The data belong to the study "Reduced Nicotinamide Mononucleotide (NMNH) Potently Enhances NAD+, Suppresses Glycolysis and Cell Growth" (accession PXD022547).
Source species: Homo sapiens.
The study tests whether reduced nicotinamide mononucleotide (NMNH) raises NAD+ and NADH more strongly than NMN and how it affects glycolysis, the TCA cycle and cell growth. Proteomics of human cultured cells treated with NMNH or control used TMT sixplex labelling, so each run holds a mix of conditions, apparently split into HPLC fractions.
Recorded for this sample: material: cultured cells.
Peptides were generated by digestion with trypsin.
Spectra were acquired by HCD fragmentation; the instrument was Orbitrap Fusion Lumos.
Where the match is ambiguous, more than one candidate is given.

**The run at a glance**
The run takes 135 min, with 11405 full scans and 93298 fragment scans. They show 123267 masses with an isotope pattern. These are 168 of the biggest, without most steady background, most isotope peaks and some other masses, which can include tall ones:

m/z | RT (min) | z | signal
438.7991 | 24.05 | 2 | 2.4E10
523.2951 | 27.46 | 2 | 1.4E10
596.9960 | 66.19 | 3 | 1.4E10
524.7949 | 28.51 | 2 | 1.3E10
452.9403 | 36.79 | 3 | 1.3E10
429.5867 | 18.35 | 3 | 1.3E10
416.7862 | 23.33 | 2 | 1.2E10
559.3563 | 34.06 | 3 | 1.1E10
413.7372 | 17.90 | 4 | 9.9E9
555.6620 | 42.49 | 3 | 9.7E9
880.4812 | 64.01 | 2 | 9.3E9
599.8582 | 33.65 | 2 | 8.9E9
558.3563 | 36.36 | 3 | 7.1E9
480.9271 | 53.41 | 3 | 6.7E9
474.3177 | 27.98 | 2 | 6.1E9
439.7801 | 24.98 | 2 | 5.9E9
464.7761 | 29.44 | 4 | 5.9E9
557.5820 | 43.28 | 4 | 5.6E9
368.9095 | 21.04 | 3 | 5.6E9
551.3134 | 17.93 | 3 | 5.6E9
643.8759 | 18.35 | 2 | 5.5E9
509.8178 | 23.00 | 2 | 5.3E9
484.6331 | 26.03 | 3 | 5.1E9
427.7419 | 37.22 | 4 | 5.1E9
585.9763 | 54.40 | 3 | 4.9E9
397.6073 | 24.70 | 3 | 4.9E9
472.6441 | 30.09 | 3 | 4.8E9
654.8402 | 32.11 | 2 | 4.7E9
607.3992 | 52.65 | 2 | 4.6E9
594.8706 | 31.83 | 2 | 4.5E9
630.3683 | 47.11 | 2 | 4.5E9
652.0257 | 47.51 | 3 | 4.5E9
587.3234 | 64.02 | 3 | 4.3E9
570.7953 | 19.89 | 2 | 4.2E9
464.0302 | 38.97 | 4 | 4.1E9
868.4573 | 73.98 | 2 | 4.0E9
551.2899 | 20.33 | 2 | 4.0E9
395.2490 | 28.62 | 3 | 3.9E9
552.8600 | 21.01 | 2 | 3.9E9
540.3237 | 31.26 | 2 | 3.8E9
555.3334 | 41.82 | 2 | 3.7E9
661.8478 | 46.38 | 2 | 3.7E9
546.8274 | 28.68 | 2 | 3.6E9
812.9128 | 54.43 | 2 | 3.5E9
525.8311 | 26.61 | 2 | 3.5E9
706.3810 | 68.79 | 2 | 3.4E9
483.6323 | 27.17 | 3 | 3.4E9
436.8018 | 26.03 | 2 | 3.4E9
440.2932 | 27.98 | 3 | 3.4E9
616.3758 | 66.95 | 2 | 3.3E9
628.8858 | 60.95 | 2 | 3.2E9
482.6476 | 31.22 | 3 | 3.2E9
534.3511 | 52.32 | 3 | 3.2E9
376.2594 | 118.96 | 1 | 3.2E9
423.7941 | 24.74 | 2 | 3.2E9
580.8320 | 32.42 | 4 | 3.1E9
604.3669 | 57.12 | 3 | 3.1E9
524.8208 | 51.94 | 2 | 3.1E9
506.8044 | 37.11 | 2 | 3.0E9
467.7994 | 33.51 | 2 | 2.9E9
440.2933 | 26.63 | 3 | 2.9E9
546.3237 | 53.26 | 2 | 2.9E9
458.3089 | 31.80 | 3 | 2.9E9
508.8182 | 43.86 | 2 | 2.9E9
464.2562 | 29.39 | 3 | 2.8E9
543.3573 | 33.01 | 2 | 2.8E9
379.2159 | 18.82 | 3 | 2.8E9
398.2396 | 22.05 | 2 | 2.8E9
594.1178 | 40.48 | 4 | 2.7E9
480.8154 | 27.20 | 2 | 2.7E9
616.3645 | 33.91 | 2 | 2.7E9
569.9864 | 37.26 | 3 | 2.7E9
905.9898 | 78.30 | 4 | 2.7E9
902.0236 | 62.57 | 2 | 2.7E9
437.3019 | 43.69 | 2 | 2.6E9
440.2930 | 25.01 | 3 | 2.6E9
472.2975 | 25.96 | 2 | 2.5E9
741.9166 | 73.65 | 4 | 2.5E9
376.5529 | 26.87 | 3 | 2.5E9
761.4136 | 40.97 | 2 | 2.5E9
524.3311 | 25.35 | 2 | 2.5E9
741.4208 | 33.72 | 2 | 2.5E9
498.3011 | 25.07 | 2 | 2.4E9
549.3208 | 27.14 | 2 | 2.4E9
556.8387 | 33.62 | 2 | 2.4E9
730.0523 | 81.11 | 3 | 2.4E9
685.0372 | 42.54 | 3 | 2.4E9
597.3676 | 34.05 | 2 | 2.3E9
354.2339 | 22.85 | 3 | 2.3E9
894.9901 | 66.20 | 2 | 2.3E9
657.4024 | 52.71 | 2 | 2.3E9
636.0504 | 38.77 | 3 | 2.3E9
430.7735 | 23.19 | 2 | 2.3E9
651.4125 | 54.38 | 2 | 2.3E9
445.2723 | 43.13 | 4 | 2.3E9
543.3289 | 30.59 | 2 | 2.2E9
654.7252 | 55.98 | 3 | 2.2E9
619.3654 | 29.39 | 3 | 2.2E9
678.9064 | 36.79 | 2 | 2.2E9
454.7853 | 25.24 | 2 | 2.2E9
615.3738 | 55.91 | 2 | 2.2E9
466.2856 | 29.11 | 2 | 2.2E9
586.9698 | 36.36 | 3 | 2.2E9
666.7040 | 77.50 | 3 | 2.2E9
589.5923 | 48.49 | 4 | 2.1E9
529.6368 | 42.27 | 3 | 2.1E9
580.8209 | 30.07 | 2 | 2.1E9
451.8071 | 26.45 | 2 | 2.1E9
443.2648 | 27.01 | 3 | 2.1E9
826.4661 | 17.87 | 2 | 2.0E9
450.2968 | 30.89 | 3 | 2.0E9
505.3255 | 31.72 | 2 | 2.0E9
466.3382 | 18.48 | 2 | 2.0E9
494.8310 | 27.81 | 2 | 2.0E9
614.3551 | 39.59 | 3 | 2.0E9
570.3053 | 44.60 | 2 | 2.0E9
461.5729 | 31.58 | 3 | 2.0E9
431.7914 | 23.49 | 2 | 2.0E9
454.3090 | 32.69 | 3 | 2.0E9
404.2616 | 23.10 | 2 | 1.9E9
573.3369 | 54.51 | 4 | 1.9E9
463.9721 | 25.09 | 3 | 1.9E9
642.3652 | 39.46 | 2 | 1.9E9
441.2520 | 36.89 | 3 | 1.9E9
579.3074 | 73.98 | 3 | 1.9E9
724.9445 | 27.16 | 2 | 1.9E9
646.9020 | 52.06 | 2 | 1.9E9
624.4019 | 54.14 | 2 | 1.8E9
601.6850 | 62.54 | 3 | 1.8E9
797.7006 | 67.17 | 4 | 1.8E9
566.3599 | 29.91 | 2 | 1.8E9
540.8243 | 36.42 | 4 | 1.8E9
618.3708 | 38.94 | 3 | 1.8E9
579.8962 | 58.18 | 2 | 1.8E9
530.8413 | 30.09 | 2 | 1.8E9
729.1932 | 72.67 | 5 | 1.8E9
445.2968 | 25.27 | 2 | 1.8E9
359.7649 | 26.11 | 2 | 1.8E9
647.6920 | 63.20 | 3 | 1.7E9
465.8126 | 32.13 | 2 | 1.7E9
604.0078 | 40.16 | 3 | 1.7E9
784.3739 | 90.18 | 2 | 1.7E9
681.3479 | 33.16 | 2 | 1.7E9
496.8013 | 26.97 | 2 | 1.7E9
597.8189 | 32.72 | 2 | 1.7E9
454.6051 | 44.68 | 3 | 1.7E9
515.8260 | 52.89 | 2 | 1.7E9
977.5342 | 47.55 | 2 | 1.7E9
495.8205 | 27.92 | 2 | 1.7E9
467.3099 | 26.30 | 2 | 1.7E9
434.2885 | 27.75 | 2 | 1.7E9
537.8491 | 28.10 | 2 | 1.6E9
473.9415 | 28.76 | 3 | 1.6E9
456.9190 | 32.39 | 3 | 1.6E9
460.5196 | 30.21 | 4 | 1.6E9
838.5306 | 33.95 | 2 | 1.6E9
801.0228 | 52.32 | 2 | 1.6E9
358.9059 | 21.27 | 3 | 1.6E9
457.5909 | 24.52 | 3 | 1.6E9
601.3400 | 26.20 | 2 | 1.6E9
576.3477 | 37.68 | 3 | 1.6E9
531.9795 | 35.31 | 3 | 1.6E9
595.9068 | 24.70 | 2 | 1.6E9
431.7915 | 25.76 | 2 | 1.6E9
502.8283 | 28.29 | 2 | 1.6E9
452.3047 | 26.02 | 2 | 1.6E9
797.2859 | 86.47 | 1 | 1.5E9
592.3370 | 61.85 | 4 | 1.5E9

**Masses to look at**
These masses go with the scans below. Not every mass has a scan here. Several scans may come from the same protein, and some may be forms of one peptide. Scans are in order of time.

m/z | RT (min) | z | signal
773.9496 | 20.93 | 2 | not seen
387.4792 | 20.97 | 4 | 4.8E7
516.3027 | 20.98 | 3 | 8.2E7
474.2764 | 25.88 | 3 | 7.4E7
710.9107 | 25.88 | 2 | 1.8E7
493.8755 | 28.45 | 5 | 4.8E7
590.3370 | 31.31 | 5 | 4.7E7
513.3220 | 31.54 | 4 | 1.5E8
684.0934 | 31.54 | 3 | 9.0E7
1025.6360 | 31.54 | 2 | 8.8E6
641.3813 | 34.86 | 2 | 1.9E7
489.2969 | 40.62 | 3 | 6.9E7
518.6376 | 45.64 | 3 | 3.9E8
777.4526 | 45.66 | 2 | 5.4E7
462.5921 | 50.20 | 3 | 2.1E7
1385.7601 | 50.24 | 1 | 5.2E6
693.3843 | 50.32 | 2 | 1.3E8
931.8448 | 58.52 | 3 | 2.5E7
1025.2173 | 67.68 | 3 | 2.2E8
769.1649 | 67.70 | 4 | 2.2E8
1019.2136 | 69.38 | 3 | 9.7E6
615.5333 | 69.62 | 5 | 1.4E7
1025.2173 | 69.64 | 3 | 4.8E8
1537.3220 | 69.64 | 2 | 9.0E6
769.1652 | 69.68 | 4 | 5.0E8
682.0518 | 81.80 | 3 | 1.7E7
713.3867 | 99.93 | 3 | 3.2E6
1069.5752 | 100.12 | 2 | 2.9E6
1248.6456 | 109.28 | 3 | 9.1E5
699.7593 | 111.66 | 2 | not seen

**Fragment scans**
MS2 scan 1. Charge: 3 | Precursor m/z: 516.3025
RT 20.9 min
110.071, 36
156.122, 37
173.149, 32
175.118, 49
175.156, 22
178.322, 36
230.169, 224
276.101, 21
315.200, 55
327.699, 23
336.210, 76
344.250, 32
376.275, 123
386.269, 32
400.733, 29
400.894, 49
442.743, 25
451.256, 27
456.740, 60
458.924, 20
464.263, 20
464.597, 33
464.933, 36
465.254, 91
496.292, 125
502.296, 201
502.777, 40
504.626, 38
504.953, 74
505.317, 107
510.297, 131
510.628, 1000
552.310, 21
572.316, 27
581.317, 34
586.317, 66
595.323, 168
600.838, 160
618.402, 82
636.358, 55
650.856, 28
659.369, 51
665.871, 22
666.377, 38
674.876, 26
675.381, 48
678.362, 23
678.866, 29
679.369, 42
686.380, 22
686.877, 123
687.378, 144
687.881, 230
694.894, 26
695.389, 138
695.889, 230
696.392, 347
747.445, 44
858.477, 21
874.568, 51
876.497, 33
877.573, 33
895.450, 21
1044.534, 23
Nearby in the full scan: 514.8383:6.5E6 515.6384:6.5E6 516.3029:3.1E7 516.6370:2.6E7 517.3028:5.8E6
Putative peptide: (tmt)-REREEIEK(tmt) (prob. 0.99)
Fragment assignments:
- 376.275: y1 +K(tmt)
- 505.317: y2 +E
- 618.402: y3 +I
- 747.445: y4 +E
- 876.497: y5 +E
- 581.317: y7²⁺ +ER
- 386.269: b1 +(tmt)-R
- 336.210: b3²⁺ +ER
- 400.733: b4²⁺ +E
- 465.254: b5²⁺ +E
- 586.317: b7²⁺ +IE
- 858.477: y5-H2O
- 572.316: y7-H2O²⁺
- 327.699: b3-NH3²⁺
- 456.740: b5-NH3²⁺
- 510.297: parent-H2O³⁺
- 510.628: parent-NH3³⁺
- 230.169: tag ion

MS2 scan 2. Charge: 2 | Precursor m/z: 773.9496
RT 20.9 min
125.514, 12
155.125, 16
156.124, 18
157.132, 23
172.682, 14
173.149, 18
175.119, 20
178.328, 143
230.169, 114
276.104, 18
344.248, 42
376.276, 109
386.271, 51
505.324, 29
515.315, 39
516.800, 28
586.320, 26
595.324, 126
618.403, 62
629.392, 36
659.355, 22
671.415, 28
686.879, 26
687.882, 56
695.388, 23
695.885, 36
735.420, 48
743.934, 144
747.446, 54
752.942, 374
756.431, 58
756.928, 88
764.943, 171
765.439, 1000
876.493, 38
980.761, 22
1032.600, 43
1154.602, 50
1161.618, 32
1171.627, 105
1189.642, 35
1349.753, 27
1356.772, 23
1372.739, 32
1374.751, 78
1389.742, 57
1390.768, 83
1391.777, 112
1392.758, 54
Same neutral mass as scan 1, in a different charge state and at about the same time. Shared peaks include that scan's b1, b7²⁺, y1, y2, y3, y4 and y5.
Putative peptide: (tmt)-REREEIEK(tmt) (prob. 0.99)
Fragment assignments:
- 376.276: y1 +K(tmt)
- 505.324: y2 +E
- 618.403: y3 +I
- 747.446: y4 +E
- 876.493: y5 +E
- 1032.600: y6 +R
- 516.800: y6²⁺
- 1161.618: y7 +E
- 386.271: b1 +(tmt)-R
- 515.315: b2 +E
- 671.415: b3 +R
- 1171.627: b7
- 586.320: b7²⁺
- 1154.602: b7-NH3
- 764.943: parent-H2O²⁺
- 765.439: parent-NH3²⁺
- 230.169: tag ion

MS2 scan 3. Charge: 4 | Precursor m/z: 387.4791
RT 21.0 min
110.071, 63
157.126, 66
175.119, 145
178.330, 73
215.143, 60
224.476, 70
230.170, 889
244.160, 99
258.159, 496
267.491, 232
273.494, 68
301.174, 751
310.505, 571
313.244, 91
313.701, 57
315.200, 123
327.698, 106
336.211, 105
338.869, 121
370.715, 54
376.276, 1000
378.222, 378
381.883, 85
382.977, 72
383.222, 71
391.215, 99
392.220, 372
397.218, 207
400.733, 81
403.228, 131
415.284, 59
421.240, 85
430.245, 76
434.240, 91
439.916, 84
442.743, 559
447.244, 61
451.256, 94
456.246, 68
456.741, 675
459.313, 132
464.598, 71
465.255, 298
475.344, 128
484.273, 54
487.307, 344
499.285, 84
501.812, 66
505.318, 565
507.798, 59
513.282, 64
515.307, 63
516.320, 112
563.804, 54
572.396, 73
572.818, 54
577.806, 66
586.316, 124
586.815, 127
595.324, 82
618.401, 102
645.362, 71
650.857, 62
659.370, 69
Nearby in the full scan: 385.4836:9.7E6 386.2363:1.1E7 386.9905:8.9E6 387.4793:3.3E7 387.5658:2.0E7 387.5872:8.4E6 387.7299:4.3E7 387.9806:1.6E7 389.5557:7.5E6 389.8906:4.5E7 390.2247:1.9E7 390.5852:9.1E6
Same neutral mass as scan 1, in a different charge state and at about the same time. Recurring here: scan 1's b3²⁺, b4²⁺, b5²⁺, b7²⁺, y1, y2 and y3.
Putative peptide: (tmt)-REREEIEK(tmt) (prob. 0.98)
Fragment assignments:
- 376.276: y1 +K(tmt)
- 505.318: y2 +E
- 618.401: y3 +I
- 258.159: b2²⁺ +(tmt)-RE
- 336.211: b3²⁺ +R
- 224.476: b3³⁺
- 400.733: b4²⁺ +E
- 267.491: b4³⁺
- 465.255: b5²⁺ +E
- 310.505: b5³⁺
- 586.316: b7²⁺ +IE
- 391.215: b7³⁺
- 487.307: y2-H2O
- 244.160: y2-H2O²⁺
- 507.798: y6-H2O²⁺
- 327.698: b3-NH3²⁺
- 392.220: b4-NH3²⁺
- 456.246: b5-H2O²⁺
- 456.741: b5-NH3²⁺
- 513.282: b6-NH3²⁺
- 577.806: b7-NH3²⁺
- 382.977: parent-H2O⁴⁺
- 383.222: parent-NH3⁴⁺
- 230.170: tag ion
- 586.815: b7²⁺+i

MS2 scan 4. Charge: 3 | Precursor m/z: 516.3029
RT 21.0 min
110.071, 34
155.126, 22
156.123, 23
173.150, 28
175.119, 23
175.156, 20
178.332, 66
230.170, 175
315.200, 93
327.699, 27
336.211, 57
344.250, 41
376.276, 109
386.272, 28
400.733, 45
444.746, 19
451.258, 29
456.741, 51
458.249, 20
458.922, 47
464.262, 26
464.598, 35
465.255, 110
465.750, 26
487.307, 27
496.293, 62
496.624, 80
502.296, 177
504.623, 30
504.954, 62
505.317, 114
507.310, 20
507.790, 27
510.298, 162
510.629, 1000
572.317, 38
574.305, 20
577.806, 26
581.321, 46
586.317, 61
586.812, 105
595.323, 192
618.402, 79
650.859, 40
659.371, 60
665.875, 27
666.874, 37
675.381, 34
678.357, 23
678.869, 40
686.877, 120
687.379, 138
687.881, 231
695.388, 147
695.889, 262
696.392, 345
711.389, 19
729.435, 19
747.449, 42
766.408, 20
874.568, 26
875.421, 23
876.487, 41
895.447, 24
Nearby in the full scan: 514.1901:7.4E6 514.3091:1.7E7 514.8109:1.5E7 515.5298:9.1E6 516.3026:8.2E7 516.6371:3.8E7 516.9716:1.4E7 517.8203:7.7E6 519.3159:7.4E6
Same neutral mass as scan 3, in a different charge state and at about the same time. The peaks in common include scan 3's b3²⁺, b4²⁺, b5²⁺, b7²⁺, y1, y2 and y3.
Putative peptide: (tmt)-REREEIEK(tmt) (prob. 0.99)
Fragment assignments:
- 376.276: y1 +K(tmt)
- 505.317: y2 +E
- 618.402: y3 +I
- 747.449: y4 +E
- 876.487: y5 +E
- 581.321: y7²⁺ +ER
- 386.272: b1 +(tmt)-R
- 336.211: b3²⁺ +ER
- 400.733: b4²⁺ +E
- 465.255: b5²⁺ +E
- 586.317: b7²⁺ +IE
- 487.307: y2-H2O
- 729.435: y4-H2O
- 507.790: y6-H2O²⁺
- 572.317: y7-H2O²⁺
- 327.699: b3-NH3²⁺
- 456.741: b5-NH3²⁺
- 577.806: b7-NH3²⁺
- 510.298: parent-H2O³⁺
- 510.629: parent-NH3³⁺
- 230.170: tag ion

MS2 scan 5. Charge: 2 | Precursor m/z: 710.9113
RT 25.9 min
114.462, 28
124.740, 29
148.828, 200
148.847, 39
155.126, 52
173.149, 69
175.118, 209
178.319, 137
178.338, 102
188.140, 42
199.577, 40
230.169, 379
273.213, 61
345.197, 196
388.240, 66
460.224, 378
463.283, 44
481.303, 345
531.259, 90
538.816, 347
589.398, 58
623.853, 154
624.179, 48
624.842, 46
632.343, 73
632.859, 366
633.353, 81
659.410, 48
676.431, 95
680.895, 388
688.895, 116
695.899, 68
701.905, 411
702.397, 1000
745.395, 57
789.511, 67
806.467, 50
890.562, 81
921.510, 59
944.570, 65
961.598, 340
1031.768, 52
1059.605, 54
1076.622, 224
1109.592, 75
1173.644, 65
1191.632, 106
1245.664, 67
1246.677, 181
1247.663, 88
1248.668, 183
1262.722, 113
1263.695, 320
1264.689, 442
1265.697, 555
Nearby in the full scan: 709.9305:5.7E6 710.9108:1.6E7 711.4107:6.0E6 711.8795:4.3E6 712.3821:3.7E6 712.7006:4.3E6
Putative peptide: (tmt)-DDATLSGK(tmt)R (prob. 0.99)
Fragment assignments:
- 175.118: y1 +R
- 589.398: y3 +GK(tmt)
- 676.431: y4 +S
- 789.511: y5 +L
- 890.562: y6 +T
- 961.598: y7 +A
- 481.303: y7²⁺
- 1076.622: y8 +D
- 538.816: y8²⁺
- 345.197: b1 +(tmt)-D
- 460.224: b2 +D
- 531.259: b3 +A
- 745.395: b5 +TL
- 623.853: b8²⁺ +SGK(tmt)
- 944.570: y7-NH3
- 1059.605: y8-NH3
- 701.905: parent-H2O²⁺
- 702.397: parent-NH3²⁺
- 230.169: tag ion

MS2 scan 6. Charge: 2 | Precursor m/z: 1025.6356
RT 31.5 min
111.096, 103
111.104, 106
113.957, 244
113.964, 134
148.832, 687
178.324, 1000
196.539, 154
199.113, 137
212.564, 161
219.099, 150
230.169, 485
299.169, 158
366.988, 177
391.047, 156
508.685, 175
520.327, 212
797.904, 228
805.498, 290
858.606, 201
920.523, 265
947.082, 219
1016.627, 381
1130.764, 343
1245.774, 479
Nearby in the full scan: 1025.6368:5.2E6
Putative peptide: (tmt)-K(tmt)AK(tmt)DDATLSGK(tmt) (prob. 0.90)
Fragment assignments:
- 520.327: y3 +SGK(tmt)
- 805.498: y6 +ATL
- 920.523: y7 +D
- 1245.774: b5
- 1016.627: parent-H2O²⁺
- 230.169: tag ion

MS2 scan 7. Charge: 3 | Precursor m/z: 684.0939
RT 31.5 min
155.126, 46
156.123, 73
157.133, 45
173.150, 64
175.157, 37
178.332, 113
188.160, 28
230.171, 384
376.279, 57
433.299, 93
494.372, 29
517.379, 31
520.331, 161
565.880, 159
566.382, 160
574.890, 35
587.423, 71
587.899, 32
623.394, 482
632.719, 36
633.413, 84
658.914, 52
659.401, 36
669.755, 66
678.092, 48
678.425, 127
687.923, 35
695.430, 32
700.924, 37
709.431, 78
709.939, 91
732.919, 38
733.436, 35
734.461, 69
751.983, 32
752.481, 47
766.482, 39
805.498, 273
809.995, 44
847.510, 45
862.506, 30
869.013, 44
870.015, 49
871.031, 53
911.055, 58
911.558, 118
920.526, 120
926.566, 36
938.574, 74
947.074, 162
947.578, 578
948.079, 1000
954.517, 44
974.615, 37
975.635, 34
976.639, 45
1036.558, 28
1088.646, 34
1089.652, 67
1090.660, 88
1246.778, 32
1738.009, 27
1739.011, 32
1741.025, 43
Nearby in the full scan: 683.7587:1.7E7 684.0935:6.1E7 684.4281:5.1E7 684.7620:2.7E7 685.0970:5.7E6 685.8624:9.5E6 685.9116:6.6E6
Same neutral mass as scan 6, at another charge and at about the same time. Shared peaks include scan 6's y3, y6 and y7.
Putative peptide: (tmt)-K(tmt)AK(tmt)DDATLSGK(tmt) (prob. 0.99)
Fragment assignments:
- 376.279: y1 +K(tmt)
- 433.299: y2 +G
- 520.331: y3 +S
- 633.413: y4 +L
- 734.461: y5 +T
- 805.498: y6 +A
- 920.526: y7 +D
- 587.423: b1 +(tmt)-K(tmt)
- 565.880: b4²⁺ +AK(tmt)D
- 623.394: b5²⁺ +D
- 658.914: b6²⁺ +A
- 709.431: b7²⁺ +T
- 700.924: b7-NH3²⁺
- 678.092: parent-H2O³⁺
- 678.425: parent-NH3³⁺
- 230.171: tag ion
- 566.382: b4²⁺+i
- 709.939: b7²⁺+i

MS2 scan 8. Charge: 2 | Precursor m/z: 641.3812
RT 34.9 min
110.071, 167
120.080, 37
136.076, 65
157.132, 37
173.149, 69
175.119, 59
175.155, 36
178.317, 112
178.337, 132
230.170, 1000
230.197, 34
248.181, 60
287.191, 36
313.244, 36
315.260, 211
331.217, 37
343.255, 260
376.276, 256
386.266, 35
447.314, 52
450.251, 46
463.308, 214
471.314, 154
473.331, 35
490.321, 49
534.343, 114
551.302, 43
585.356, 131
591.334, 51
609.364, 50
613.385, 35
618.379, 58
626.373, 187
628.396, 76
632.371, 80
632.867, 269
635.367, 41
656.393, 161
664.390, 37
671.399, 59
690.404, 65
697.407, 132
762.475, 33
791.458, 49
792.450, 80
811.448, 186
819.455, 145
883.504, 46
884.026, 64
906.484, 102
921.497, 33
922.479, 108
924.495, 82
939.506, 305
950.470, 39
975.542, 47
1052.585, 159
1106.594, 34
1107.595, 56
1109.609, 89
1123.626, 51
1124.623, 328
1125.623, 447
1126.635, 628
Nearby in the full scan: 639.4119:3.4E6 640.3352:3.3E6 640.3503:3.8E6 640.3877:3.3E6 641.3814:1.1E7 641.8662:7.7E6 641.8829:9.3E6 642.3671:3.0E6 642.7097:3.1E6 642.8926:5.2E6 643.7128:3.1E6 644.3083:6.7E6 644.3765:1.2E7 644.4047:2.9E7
Putative peptide: (tmt)-IQNAYSK(tmt) (prob. 0.99)
Fragment assignments:
- 376.276: y1 +K(tmt)
- 463.308: y2 +S
- 626.373: y3 +Y
- 697.407: y4 +A
- 811.448: y5 +N
- 939.506: y6 +Q
- 343.255: b1 +(tmt)-I
- 471.314: b2 +Q
- 585.356: b3 +N
- 656.393: b4 +A
- 819.455: b5 +Y
- 906.484: b6 +S
- 921.497: y6-H2O
- 922.479: y6-NH3
- 315.260: a1
- 628.396: a4
- 791.458: a5
- 632.371: parent-H2O²⁺
- 632.867: parent-NH3²⁺
- 136.076: immonium Y
- 230.170: tag ion

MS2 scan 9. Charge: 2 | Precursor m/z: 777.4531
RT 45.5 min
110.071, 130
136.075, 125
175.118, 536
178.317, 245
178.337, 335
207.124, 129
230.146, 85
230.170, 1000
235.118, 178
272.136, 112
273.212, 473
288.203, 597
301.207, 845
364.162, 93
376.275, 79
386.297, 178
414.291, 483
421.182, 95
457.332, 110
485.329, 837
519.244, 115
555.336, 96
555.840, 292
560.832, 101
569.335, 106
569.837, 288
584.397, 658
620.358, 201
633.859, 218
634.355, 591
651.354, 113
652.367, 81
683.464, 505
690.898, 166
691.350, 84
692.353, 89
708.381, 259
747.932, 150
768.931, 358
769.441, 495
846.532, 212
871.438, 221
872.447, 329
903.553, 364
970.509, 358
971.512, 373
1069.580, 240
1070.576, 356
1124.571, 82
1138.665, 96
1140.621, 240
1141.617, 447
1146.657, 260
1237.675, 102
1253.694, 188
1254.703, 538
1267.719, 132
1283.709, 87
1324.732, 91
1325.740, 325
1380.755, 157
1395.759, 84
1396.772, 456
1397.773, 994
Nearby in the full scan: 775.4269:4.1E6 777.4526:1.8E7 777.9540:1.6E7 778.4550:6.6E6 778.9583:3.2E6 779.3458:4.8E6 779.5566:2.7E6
Putative peptide: (tmt)-ALAVVYGPHEIR (prob. 0.99)
Fragment assignments:
- 175.118: y1 +R
- 288.203: y2 +I
- 651.354: y5 +PHE
- 708.381: y6 +G
- 871.438: y7 +Y
- 970.509: y8 +V
- 1069.580: y9 +V
- 1140.621: y10 +A
- 1253.694: y11 +L
- 301.207: b1 +(tmt)-A
- 414.291: b2 +L
- 485.329: b3 +A
- 584.397: b4 +V
- 683.464: b5 +V
- 846.532: b6 +Y
- 903.553: b7 +G
- 569.335: b9²⁺ +PH
- 633.859: b10²⁺ +E
- 691.350: y6-NH3
- 273.212: a1
- 386.297: a2
- 457.332: a3
- 768.931: parent-NH3²⁺
- 207.124: int PH-CO
- 235.118: int PH
- 364.162: int PHE
- 421.182: int GPHE
- 110.071: immonium H
- 136.075: immonium Y
- 230.170: tag ion
- 971.512: y8+i

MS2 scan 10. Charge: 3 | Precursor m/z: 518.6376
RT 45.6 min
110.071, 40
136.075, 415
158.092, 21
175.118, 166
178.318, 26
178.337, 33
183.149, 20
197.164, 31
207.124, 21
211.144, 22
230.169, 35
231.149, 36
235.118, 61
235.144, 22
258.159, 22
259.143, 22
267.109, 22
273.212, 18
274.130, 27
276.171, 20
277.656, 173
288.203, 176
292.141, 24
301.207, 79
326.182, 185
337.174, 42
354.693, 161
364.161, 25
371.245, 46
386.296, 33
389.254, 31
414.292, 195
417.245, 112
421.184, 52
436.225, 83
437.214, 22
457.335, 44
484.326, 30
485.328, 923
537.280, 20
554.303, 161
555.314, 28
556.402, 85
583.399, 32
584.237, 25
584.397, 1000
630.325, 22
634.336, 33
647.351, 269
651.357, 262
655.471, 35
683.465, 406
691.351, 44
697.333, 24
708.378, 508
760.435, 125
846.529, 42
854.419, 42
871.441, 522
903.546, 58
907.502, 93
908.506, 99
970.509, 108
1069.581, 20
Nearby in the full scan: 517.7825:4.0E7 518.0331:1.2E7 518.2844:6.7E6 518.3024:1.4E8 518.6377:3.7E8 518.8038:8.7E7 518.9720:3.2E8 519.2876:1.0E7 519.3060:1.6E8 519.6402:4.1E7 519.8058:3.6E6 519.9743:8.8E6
Same neutral mass as scan 9, in a different charge state and at about the same time. Shared peaks include that scan's b7, y1, y2, y5, y6, y7, y8 and y9.
Putative peptide: (tmt)-ALAVVYGPHEIR (prob. 0.99)
Fragment assignments:
- 175.118: y1 +R
- 288.203: y2 +I
- 417.245: y3 +E
- 554.303: y4 +H
- 277.656: y4²⁺
- 651.357: y5 +P
- 326.182: y5²⁺
- 708.378: y6 +G
- 354.693: y6²⁺
- 871.441: y7 +Y
- 436.225: y7²⁺
- 970.509: y8 +V
- 1069.581: y9 +V
- 301.207: b1 +(tmt)-A
- 414.292: b2 +L
- 485.328: b3 +A
- 584.397: b4 +V
- 683.465: b5 +V
- 846.529: b6 +Y
- 903.546: b7 +G
- 158.092: y1-NH3
- 537.280: y4-NH3
- 634.336: y5-NH3
- 691.351: y6-NH3
- 854.419: y7-NH3
- 273.212: a1
- 386.296: a2
- 457.335: a3
- 556.402: a4
- 655.471: a5
- 207.124: int PH-CO
- 235.118: int PH
- 267.109: int HE
- 292.141: int GPH
- 364.161: int PHE
- 421.184: int GPHE
- 110.071: immonium H
- 136.075: immonium Y
- 230.169: tag ion

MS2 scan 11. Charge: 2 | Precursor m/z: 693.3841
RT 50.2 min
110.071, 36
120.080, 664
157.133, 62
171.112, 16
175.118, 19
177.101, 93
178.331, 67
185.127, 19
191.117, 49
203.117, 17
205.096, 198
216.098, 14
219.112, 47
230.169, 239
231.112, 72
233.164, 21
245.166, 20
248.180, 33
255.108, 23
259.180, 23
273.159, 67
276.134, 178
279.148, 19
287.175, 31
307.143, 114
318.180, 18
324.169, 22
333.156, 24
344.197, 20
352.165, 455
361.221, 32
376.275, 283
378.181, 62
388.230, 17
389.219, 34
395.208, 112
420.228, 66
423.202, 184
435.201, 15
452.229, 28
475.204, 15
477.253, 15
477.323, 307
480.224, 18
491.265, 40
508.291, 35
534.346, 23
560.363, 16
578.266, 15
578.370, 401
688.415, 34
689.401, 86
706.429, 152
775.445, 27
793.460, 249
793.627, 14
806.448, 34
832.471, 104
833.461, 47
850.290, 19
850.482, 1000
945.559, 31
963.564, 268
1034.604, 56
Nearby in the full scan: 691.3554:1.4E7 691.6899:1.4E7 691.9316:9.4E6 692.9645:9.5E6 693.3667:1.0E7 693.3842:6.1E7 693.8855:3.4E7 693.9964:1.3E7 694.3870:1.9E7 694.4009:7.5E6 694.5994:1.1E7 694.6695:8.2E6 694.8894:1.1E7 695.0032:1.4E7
Putative peptide: FGFAIGSQTTK(tmt) (prob. 0.99)
Fragment assignments:
- 376.275: y1 +K(tmt)
- 477.323: y2 +T
- 578.370: y3 +T
- 706.429: y4 +Q
- 793.460: y5 +S
- 850.482: y6 +G
- 963.564: y7 +I
- 1034.604: y8 +A
- 205.096: b2 +FG
- 352.165: b3 +F
- 423.202: b4 +A
- 560.363: y3-H2O
- 688.415: y4-H2O
- 689.401: y4-NH3
- 775.445: y5-H2O
- 388.230: y5-H2O²⁺
- 832.471: y6-H2O
- 833.461: y6-NH3
- 945.559: y7-H2O
- 177.101: a2
- 324.169: a3
- 395.208: a4
- 157.133: int AI-CO
- 171.112: int IG
- 185.127: int AI
- 191.117: int FA-CO
- 216.098: int SQ
- 219.112: int FA
- 276.134: int GFA
- 389.219: int GFAI
- 120.080: immonium F
- 230.169: tag ion

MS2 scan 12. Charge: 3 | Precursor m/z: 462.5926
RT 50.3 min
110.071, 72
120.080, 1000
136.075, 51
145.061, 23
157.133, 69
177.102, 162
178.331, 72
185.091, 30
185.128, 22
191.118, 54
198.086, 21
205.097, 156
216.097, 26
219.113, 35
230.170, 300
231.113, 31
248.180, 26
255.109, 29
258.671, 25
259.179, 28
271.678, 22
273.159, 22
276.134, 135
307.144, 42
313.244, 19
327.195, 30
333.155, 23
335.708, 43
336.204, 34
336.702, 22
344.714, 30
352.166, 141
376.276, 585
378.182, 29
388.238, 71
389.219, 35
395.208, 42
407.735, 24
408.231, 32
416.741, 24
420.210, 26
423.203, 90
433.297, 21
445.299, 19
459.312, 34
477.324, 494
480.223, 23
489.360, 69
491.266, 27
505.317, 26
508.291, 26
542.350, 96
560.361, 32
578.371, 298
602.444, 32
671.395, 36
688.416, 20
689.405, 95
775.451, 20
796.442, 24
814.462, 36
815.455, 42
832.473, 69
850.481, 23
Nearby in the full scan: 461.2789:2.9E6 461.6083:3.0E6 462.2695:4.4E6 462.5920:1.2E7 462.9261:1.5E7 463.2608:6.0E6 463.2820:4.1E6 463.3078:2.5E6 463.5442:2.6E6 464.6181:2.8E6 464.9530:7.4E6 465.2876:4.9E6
The same neutral mass as scan 11, in a different charge state and at about the same time. Recurring here: scan 11's b2, b3, b4, y1, y2, y3 and y6.
Putative peptide: FGFAIGSQTTK(tmt) (prob. 0.99)
Fragment assignments:
- 376.276: y1 +K(tmt)
- 477.324: y2 +T
- 578.371: y3 +T
- 850.481: y6 +GSQ
- 205.097: b2 +FG
- 352.166: b3 +F
- 423.203: b4 +A
- 459.312: y2-H2O
- 560.361: y3-H2O
- 688.416: y4-H2O
- 689.405: y4-NH3
- 344.714: y4-H2O²⁺
- 775.451: y5-H2O
- 832.473: y6-H2O
- 416.741: y6-H2O²⁺
- 177.102: a2
- 395.208: a4
- 145.061: int GS
- 157.133: int AI-CO
- 185.128: int AI
- 191.118: int FA-CO
- 198.086: int SQ-H2O
- 216.097: int SQ
- 219.113: int FA
- 276.134: int GFA
- 389.219: int GFAI
- 120.080: immonium F
- 230.170: tag ion

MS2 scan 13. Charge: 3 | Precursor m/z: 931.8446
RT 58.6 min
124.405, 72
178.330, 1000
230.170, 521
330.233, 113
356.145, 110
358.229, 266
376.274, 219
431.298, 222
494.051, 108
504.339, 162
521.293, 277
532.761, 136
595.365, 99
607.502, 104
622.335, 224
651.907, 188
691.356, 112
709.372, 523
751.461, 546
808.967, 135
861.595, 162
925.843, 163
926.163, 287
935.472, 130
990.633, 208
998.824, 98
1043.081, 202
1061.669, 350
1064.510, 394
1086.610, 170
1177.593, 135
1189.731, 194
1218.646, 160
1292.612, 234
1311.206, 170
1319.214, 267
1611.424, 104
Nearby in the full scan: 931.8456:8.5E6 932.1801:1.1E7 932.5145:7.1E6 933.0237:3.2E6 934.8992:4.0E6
Putative peptide: (tmt)-QYTSPEEIDAQLQAEK(tmt)QK(tmt) (prob. 0.99)
Fragment assignments:
- 376.274: y1 +K(tmt)
- 504.339: y2 +Q
- 861.595: y3 +K(tmt)
- 431.298: y3²⁺
- 990.633: y4 +E
- 1061.669: y5 +A
- 1189.731: y6 +Q
- 595.365: y6²⁺
- 651.907: y7²⁺ +L
- 751.461: y9²⁺ +AQ
- 808.967: y10²⁺ +D
- 1043.081: y14²⁺
- 1086.610: y15²⁺ +S
- 1218.646: y17²⁺ +YT
- 358.229: b1 +(tmt)-Q
- 521.293: b2 +Y
- 622.335: b3 +T
- 709.372: b4 +S
- 935.472: b6 +PE
- 1064.510: b7 +E
- 1177.593: b8 +I
- 1292.612: b9 +D
- 691.356: b4-H2O
- 330.233: a1
- 925.843: parent-H2O³⁺
- 926.163: parent-NH3³⁺
- 356.145: int PEE
- 230.170: tag ion

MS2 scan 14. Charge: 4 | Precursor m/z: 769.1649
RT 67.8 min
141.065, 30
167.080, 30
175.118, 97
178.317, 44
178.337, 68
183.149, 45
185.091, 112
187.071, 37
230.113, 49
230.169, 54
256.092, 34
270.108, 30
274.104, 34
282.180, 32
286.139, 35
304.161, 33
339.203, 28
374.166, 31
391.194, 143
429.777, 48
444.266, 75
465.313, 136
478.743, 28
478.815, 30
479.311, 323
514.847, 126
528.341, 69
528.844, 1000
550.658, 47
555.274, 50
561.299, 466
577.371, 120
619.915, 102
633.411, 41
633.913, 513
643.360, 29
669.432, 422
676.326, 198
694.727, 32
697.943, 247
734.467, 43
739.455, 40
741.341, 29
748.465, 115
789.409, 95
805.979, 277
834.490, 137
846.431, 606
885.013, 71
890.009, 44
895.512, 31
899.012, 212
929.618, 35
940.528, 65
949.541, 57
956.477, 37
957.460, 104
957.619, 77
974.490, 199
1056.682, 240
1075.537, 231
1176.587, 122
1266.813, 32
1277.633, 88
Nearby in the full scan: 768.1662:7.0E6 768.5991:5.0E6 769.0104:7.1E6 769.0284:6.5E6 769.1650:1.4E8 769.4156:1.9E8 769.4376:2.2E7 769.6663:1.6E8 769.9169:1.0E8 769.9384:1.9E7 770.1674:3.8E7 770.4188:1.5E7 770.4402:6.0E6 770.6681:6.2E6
Putative peptide: (tmt)-VDK(tmt)GVVPLAGTDGETTTQGLDGLSER (prob. 0.99)
Fragment assignments:
- 175.118: y1 +R
- 304.161: y2 +E
- 391.194: y3 +S
- 561.299: y5 +GL
- 676.326: y6 +D
- 789.409: y7 +L
- 846.431: y8 +G
- 974.490: y9 +Q
- 1075.537: y10 +T
- 1176.587: y11 +T
- 1277.633: y12 +T
- 444.266: b2 +(tmt)-VD
- 429.777: b4²⁺ +K(tmt)G
- 957.619: b5 +V
- 479.311: b5²⁺
- 1056.682: b6 +V
- 528.844: b6²⁺
- 577.371: b7²⁺ +P
- 1266.813: b8 +L
- 633.913: b8²⁺
- 669.432: b9²⁺ +A
- 697.943: b10²⁺ +G
- 748.465: b11²⁺ +T
- 805.979: b12²⁺ +D
- 834.490: b13²⁺ +G
- 899.012: b14²⁺ +E
- 949.541: b15²⁺ +T
- 374.166: y3-NH3
- 956.477: y9-H2O
- 957.460: y9-NH3
- 478.743: y9-H2O²⁺
- 739.455: b11-H2O²⁺
- 890.009: b14-H2O²⁺
- 940.528: b15-H2O²⁺
- 929.618: a5
- 187.071: int GE
- 230.113: int TQ
- 256.092: int GTD-H2O
- 274.104: int GTD
- 282.180: int PLA
- 286.139: int GLD
- 339.203: int PLAG
- 555.274: int PLAGTD
- 230.169: tag ion

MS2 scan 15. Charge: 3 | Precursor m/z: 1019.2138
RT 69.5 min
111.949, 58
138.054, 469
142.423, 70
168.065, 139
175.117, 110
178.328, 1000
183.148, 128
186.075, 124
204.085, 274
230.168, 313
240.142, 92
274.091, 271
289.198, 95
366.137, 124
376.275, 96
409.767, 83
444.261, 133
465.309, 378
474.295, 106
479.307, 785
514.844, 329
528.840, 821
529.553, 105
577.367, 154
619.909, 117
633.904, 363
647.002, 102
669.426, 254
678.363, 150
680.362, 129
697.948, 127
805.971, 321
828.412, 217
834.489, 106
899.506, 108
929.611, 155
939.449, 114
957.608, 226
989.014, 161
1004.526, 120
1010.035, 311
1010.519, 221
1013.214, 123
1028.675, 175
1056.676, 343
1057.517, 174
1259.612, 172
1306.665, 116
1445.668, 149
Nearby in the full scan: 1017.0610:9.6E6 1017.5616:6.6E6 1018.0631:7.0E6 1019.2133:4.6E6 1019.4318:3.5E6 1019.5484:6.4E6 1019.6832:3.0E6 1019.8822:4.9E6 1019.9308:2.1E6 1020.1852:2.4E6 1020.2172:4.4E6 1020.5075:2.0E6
Relative to scan 14, the neutral mass is about 18.01 Da lighter. Shared peaks include that scan's b6, b6²⁺, b7²⁺, b8²⁺, b9²⁺, b12²⁺, b13²⁺ and y1. Moved by the same mass: that scan's y8 to 828.412, y10 to 1057.517, y12 to 1259.612.
Putative peptide: (tmt)-VDK(tmt)GVVPLAGTDGETTTQGLD(-h2o)GLSER (prob. 0.55) / (tmt)-VDK(tmt)GVVPLAGTDGETTTQGLDGLS(-h2o)ER (prob. 0.20) / (tmt)-VDK(tmt)GVVPLAGTDGETTTQGLDGLSE(-h2o)R (prob. 0.10) / anything else (prob. 0.15)
Fragment assignments (first sequence):
- 175.117: y1 +R
- 828.412: y8
- 1057.517: y10 +TQ
- 1259.612: y12 +TT
- 1445.668: y14 +GE
- 1306.665: y24²⁺
- 444.261: b2 +(tmt)-VD
- 957.608: b5 +K(tmt)GV
- 479.307: b5²⁺
- 1056.676: b6 +V
- 528.840: b6²⁺
- 577.367: b7²⁺ +P
- 633.904: b8²⁺ +L
- 669.426: b9²⁺ +A
- 805.971: b12²⁺ +GTD
- 834.489: b13²⁺ +G
- 939.449: y9-NH3
- 929.611: a5
- 1028.675: a6
- 1013.214: parent-H2O³⁺
- 230.168: tag ion

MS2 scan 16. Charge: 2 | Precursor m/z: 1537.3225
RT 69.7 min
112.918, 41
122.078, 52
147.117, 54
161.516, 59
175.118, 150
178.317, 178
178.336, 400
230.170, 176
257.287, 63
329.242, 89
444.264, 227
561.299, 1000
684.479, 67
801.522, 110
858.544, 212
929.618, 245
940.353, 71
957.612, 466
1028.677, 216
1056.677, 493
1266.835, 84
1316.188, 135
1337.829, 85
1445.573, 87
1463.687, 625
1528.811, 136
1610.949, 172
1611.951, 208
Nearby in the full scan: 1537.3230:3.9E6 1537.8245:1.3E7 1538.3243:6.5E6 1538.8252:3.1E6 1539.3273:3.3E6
Same neutral mass as scan 14, at another charge, but 2 min later. Shared peaks include that scan's b2, b5, b6, b8, y1 and y5.
Putative peptide: (tmt)-VDK(tmt)GVVPLAGTDGETTTQGLDGLSER (prob. 0.90)
Fragment assignments:
- 175.118: y1 +R
- 561.299: y5
- 1463.687: y14
- 329.242: b1 +(tmt)-V
- 444.264: b2 +D
- 801.522: b3 +K(tmt)
- 858.544: b4 +G
- 957.612: b5 +V
- 1056.677: b6 +V
- 1266.835: b8 +PL
- 1610.949: b12
- 929.618: a5
- 1528.811: parent-NH3²⁺
- 230.170: tag ion
- 1611.951: b12+i

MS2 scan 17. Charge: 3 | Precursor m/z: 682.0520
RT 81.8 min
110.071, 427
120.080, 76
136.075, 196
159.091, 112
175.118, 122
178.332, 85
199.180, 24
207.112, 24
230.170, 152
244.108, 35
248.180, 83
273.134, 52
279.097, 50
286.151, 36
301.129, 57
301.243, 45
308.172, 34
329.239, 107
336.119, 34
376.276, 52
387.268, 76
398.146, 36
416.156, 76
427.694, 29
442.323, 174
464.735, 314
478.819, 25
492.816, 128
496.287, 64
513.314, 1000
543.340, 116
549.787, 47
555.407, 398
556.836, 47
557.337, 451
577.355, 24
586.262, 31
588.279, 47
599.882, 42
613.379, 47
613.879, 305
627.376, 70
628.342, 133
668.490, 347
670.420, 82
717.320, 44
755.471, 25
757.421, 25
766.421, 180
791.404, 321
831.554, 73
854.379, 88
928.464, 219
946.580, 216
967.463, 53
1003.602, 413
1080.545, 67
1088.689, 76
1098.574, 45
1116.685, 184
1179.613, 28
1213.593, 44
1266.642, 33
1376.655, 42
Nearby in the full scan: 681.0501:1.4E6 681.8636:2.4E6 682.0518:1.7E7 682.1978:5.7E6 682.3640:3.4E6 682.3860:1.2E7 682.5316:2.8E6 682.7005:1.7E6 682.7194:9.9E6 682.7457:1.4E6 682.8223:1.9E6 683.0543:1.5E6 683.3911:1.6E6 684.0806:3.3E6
Putative peptide: (tmt)-VLLIYDGIHYDPLQR (prob. 0.99)
Fragment assignments:
- 175.118: y1 +R
- 513.314: y4 +PLQ
- 628.342: y5 +D
- 791.404: y6 +Y
- 928.464: y7 +H
- 464.735: y7²⁺
- 1098.574: y9 +GI
- 549.787: y9²⁺
- 1213.593: y10 +D
- 1376.655: y11 +Y
- 329.239: b1 +(tmt)-V
- 442.323: b2 +L
- 555.407: b3 +L
- 668.490: b4 +I
- 831.554: b5 +Y
- 946.580: b6 +D
- 1003.602: b7 +G
- 1116.685: b8 +I
- 627.376: b9²⁺ +H
- 766.421: b11²⁺ +YD
- 286.151: y2-NH3
- 496.287: y4-NH3
- 757.421: b11-H2O²⁺
- 301.243: a1
- 1088.689: a8
- 273.134: int HY-CO
- 279.097: int YD
- 301.129: int HY
- 308.172: int GIH
- 336.119: int YDG
- 416.156: int HYD
- 110.071: immonium H
- 136.075: immonium Y
- 230.170: tag ion
Probable co-eluting peptide: (tmt)-K(tmt)VSPNELILGWYATGHDITEHSVLIHEYYSR, charge 6, m/z 681.86; its peaks: y4 588.279, y5 717.320, y6 854.379, y7 967.463, y8 1080.545, y9 1179.613, y10 1266.642

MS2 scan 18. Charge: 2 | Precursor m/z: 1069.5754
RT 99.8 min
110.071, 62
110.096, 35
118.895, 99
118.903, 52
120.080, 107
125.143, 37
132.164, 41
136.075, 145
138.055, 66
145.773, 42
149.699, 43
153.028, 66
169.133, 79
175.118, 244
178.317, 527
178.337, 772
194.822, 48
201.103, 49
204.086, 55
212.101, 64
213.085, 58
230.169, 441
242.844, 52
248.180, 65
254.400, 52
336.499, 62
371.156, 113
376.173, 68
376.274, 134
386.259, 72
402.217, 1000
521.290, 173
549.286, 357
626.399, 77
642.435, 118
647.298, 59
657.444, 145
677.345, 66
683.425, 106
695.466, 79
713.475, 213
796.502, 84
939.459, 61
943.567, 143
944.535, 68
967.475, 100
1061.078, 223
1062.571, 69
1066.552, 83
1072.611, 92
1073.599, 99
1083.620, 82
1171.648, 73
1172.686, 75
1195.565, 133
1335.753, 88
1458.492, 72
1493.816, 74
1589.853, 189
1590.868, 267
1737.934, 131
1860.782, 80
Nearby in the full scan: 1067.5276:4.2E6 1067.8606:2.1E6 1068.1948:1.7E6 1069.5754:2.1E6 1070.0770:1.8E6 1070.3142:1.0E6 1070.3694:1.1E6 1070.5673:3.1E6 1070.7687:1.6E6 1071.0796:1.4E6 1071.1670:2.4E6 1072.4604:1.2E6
Putative peptide: (tmt)-GDFPGTYVEFLGPVALAR (prob. 0.99)
Fragment assignments:
- 175.118: y1 +R
- 626.399: y6
- 683.425: y7 +G
- 796.502: y8 +L
- 943.567: y9 +F
- 1072.611: y10 +E
- 1589.853: y15
- 402.217: b2 +(tmt)-GD
- 549.286: b3 +F
- 967.475: b7
- 1066.552: b8 +V
- 1195.565: b9 +E
- 521.290: a3
- 1061.078: parent-NH3²⁺
- 647.298: int PGTYVE
- 120.080: immonium F
- 136.075: immonium Y
- 230.169: tag ion
- 1590.868: y15+i

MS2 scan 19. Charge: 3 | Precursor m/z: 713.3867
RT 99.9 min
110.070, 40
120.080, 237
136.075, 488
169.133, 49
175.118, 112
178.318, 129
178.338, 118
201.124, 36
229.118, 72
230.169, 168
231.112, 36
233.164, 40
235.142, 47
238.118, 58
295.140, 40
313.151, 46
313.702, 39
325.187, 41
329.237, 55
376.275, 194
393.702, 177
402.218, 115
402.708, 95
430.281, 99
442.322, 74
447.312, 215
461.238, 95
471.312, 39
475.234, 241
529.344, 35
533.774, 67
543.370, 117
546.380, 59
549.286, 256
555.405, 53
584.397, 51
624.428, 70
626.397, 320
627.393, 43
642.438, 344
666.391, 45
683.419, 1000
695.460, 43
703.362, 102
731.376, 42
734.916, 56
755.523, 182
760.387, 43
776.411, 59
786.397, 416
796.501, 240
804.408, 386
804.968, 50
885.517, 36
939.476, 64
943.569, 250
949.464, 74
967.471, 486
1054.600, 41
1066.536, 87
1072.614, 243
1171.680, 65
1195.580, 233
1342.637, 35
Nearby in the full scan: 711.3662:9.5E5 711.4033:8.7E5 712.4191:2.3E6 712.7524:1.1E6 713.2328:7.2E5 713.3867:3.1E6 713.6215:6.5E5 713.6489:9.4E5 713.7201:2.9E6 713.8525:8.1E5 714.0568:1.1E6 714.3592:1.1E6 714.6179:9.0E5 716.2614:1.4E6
The same neutral mass as scan 18, in a different charge state and at about the same time. Shared peaks include that scan's b8, b9, y1, y6, y7, y8, y9 and y10.
Putative peptide: (tmt)-GDFPGTYVEFLGPVALAR (prob. 0.99)
Fragment assignments:
- 175.118: y1 +R
- 430.281: y4 +ALA
- 529.344: y5 +V
- 626.397: y6 +P
- 313.702: y6²⁺
- 683.419: y7 +G
- 796.501: y8 +L
- 943.569: y9 +F
- 1072.614: y10 +E
- 1171.680: y11 +V
- 402.218: b2 +(tmt)-GD
- 549.286: b3 +F
- 703.362: b5 +PG
- 804.408: b6 +T
- 967.471: b7 +Y
- 1066.536: b8 +V
- 1195.580: b9 +E
- 1342.637: b10 +F
- 666.391: y7-NH3
- 1054.600: y10-H2O
- 786.397: b6-H2O
- 949.464: b7-H2O
- 776.411: a6
- 939.476: a7
- 201.124: int VE-CO
- 229.118: int VE
- 325.187: int GPVA
- 120.080: immonium F
- 136.075: immonium Y
- 230.169: tag ion

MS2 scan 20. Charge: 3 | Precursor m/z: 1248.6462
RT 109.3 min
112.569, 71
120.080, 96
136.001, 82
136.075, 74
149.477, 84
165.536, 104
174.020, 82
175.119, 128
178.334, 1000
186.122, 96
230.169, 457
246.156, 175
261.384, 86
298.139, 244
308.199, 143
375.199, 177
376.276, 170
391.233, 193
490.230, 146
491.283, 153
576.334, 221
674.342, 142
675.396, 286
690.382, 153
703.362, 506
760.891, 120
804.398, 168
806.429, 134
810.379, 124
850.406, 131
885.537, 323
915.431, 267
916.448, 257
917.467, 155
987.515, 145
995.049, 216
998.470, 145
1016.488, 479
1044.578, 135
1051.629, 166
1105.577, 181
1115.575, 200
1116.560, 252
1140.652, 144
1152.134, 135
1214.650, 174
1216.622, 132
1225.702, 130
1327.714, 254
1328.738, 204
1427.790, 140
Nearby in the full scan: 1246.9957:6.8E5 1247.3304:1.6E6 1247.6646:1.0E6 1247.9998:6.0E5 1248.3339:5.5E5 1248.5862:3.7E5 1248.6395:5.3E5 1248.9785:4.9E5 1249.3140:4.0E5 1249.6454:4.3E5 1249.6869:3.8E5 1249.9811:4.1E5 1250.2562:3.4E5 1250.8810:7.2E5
Putative peptide: (tmt)-NFPDPDTPPLTIFSSNDDIVLVQALELADEAR with an M+2 precursor (prob. 0.85) / anything else (prob. 0.15)
Fragment assignments:
- 175.119: y1 +R
- 246.156: y2 +A
- 375.199: y3 +E
- 490.230: y4 +D
- 674.342: y6 +LA
- 987.515: y9 +ALE
- 1115.575: y10 +Q
- 1214.650: y11 +V
- 1327.714: y12 +L
- 491.283: b2 +(tmt)-NF
- 703.362: b4 +PD
- 915.431: b6 +PD
- 1016.488: b7 +T
- 998.470: b7-H2O
- 308.199: int PPL
- 120.080: immonium F
- 230.169: tag ion

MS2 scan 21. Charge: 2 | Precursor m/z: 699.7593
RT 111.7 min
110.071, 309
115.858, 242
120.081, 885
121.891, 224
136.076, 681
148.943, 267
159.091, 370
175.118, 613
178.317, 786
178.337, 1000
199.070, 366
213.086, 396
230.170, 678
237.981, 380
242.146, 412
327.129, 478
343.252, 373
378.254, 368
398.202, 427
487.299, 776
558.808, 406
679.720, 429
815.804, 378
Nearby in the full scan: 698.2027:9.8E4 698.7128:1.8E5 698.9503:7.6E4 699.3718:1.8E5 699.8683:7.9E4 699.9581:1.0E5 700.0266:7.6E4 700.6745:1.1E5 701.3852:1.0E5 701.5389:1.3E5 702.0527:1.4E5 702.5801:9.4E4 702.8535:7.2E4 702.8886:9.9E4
Putative peptide: no peptide assigned

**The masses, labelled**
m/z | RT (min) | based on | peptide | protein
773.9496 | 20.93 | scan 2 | (tmt)-REREEIEK(tmt) | PDAP1
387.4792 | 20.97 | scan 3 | (tmt)-REREEIEK(tmt) | PDAP1
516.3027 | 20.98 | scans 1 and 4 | (tmt)-REREEIEK(tmt) | PDAP1
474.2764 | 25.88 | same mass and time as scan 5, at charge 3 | (tmt)-DDATLSGK(tmt)R | PDAP1
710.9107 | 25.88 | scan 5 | (tmt)-DDATLSGK(tmt)R | PDAP1
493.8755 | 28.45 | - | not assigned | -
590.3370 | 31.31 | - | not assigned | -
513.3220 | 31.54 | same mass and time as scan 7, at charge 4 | (tmt)-K(tmt)AK(tmt)DDATLSGK(tmt) | PDAP1
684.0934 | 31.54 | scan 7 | (tmt)-K(tmt)AK(tmt)DDATLSGK(tmt) | PDAP1
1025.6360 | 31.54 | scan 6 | (tmt)-K(tmt)AK(tmt)DDATLSGK(tmt) | PDAP1
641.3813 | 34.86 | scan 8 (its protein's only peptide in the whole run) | (tmt)-IQNAYSK(tmt) | ING5 (rests on one peptide)
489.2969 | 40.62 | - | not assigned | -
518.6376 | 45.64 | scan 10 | (tmt)-ALAVVYGPHEIR | EXOSC4
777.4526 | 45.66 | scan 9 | (tmt)-ALAVVYGPHEIR | EXOSC4
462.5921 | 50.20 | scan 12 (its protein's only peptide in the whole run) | FGFAIGSQTTK(tmt) | PCNP (rests on one peptide)
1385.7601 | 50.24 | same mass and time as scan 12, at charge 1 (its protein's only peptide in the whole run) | FGFAIGSQTTK(tmt) | PCNP (rests on one peptide)
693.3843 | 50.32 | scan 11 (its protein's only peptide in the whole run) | FGFAIGSQTTK(tmt) | PCNP (rests on one peptide)
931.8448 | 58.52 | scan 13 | (tmt)-QYTSPEEIDAQLQAEK(tmt)QK(tmt) | PDAP1
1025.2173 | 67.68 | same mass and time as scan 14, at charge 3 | (tmt)-VDK(tmt)GVVPLAGTDGETTTQGLDGLSER | ALDOC
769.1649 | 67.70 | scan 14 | (tmt)-VDK(tmt)GVVPLAGTDGETTTQGLDGLSER | ALDOC
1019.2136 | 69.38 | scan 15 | (tmt)-VDK(tmt)GVVPLAGTDGETTTQGLD(-h2o)GLSER (site uncertain) | ALDOC
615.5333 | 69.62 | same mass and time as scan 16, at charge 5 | (tmt)-VDK(tmt)GVVPLAGTDGETTTQGLDGLSER | ALDOC
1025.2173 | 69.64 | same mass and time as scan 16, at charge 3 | (tmt)-VDK(tmt)GVVPLAGTDGETTTQGLDGLSER | ALDOC
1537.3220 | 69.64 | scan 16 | (tmt)-VDK(tmt)GVVPLAGTDGETTTQGLDGLSER | ALDOC
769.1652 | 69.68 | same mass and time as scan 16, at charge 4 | (tmt)-VDK(tmt)GVVPLAGTDGETTTQGLDGLSER | ALDOC
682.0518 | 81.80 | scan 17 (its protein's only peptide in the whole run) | (tmt)-VLLIYDGIHYDPLQR | YOD1 (rests on one peptide)
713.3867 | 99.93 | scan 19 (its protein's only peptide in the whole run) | (tmt)-GDFPGTYVEFLGPVALAR | PIK3R2 (rests on one peptide)
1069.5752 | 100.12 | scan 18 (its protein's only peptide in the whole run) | (tmt)-GDFPGTYVEFLGPVALAR | PIK3R2 (rests on one peptide)
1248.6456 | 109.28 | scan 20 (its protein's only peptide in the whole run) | (tmt)-NFPDPDTPPLTIFSSNDDIVLVQALELADEAR with an M+2 precursor | YOD1 (rests on one peptide)
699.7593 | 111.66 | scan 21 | not assigned | -

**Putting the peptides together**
- Scans 1, 2, 3, 4, 5, 6, 7 and 13: 4 peptides of 28 kDa heat- and acid-stable phosphoprotein (PDAP1, Q13442). These scans cover residues 16-33, 110-117 and 162-173 of its 181 residues.
- Scans 17 and 20: 2 peptides of Ubiquitin thioesterase OTU1 (YOD1, Q5VVQ6). These scans cover residues 259-305 of its 348 residues.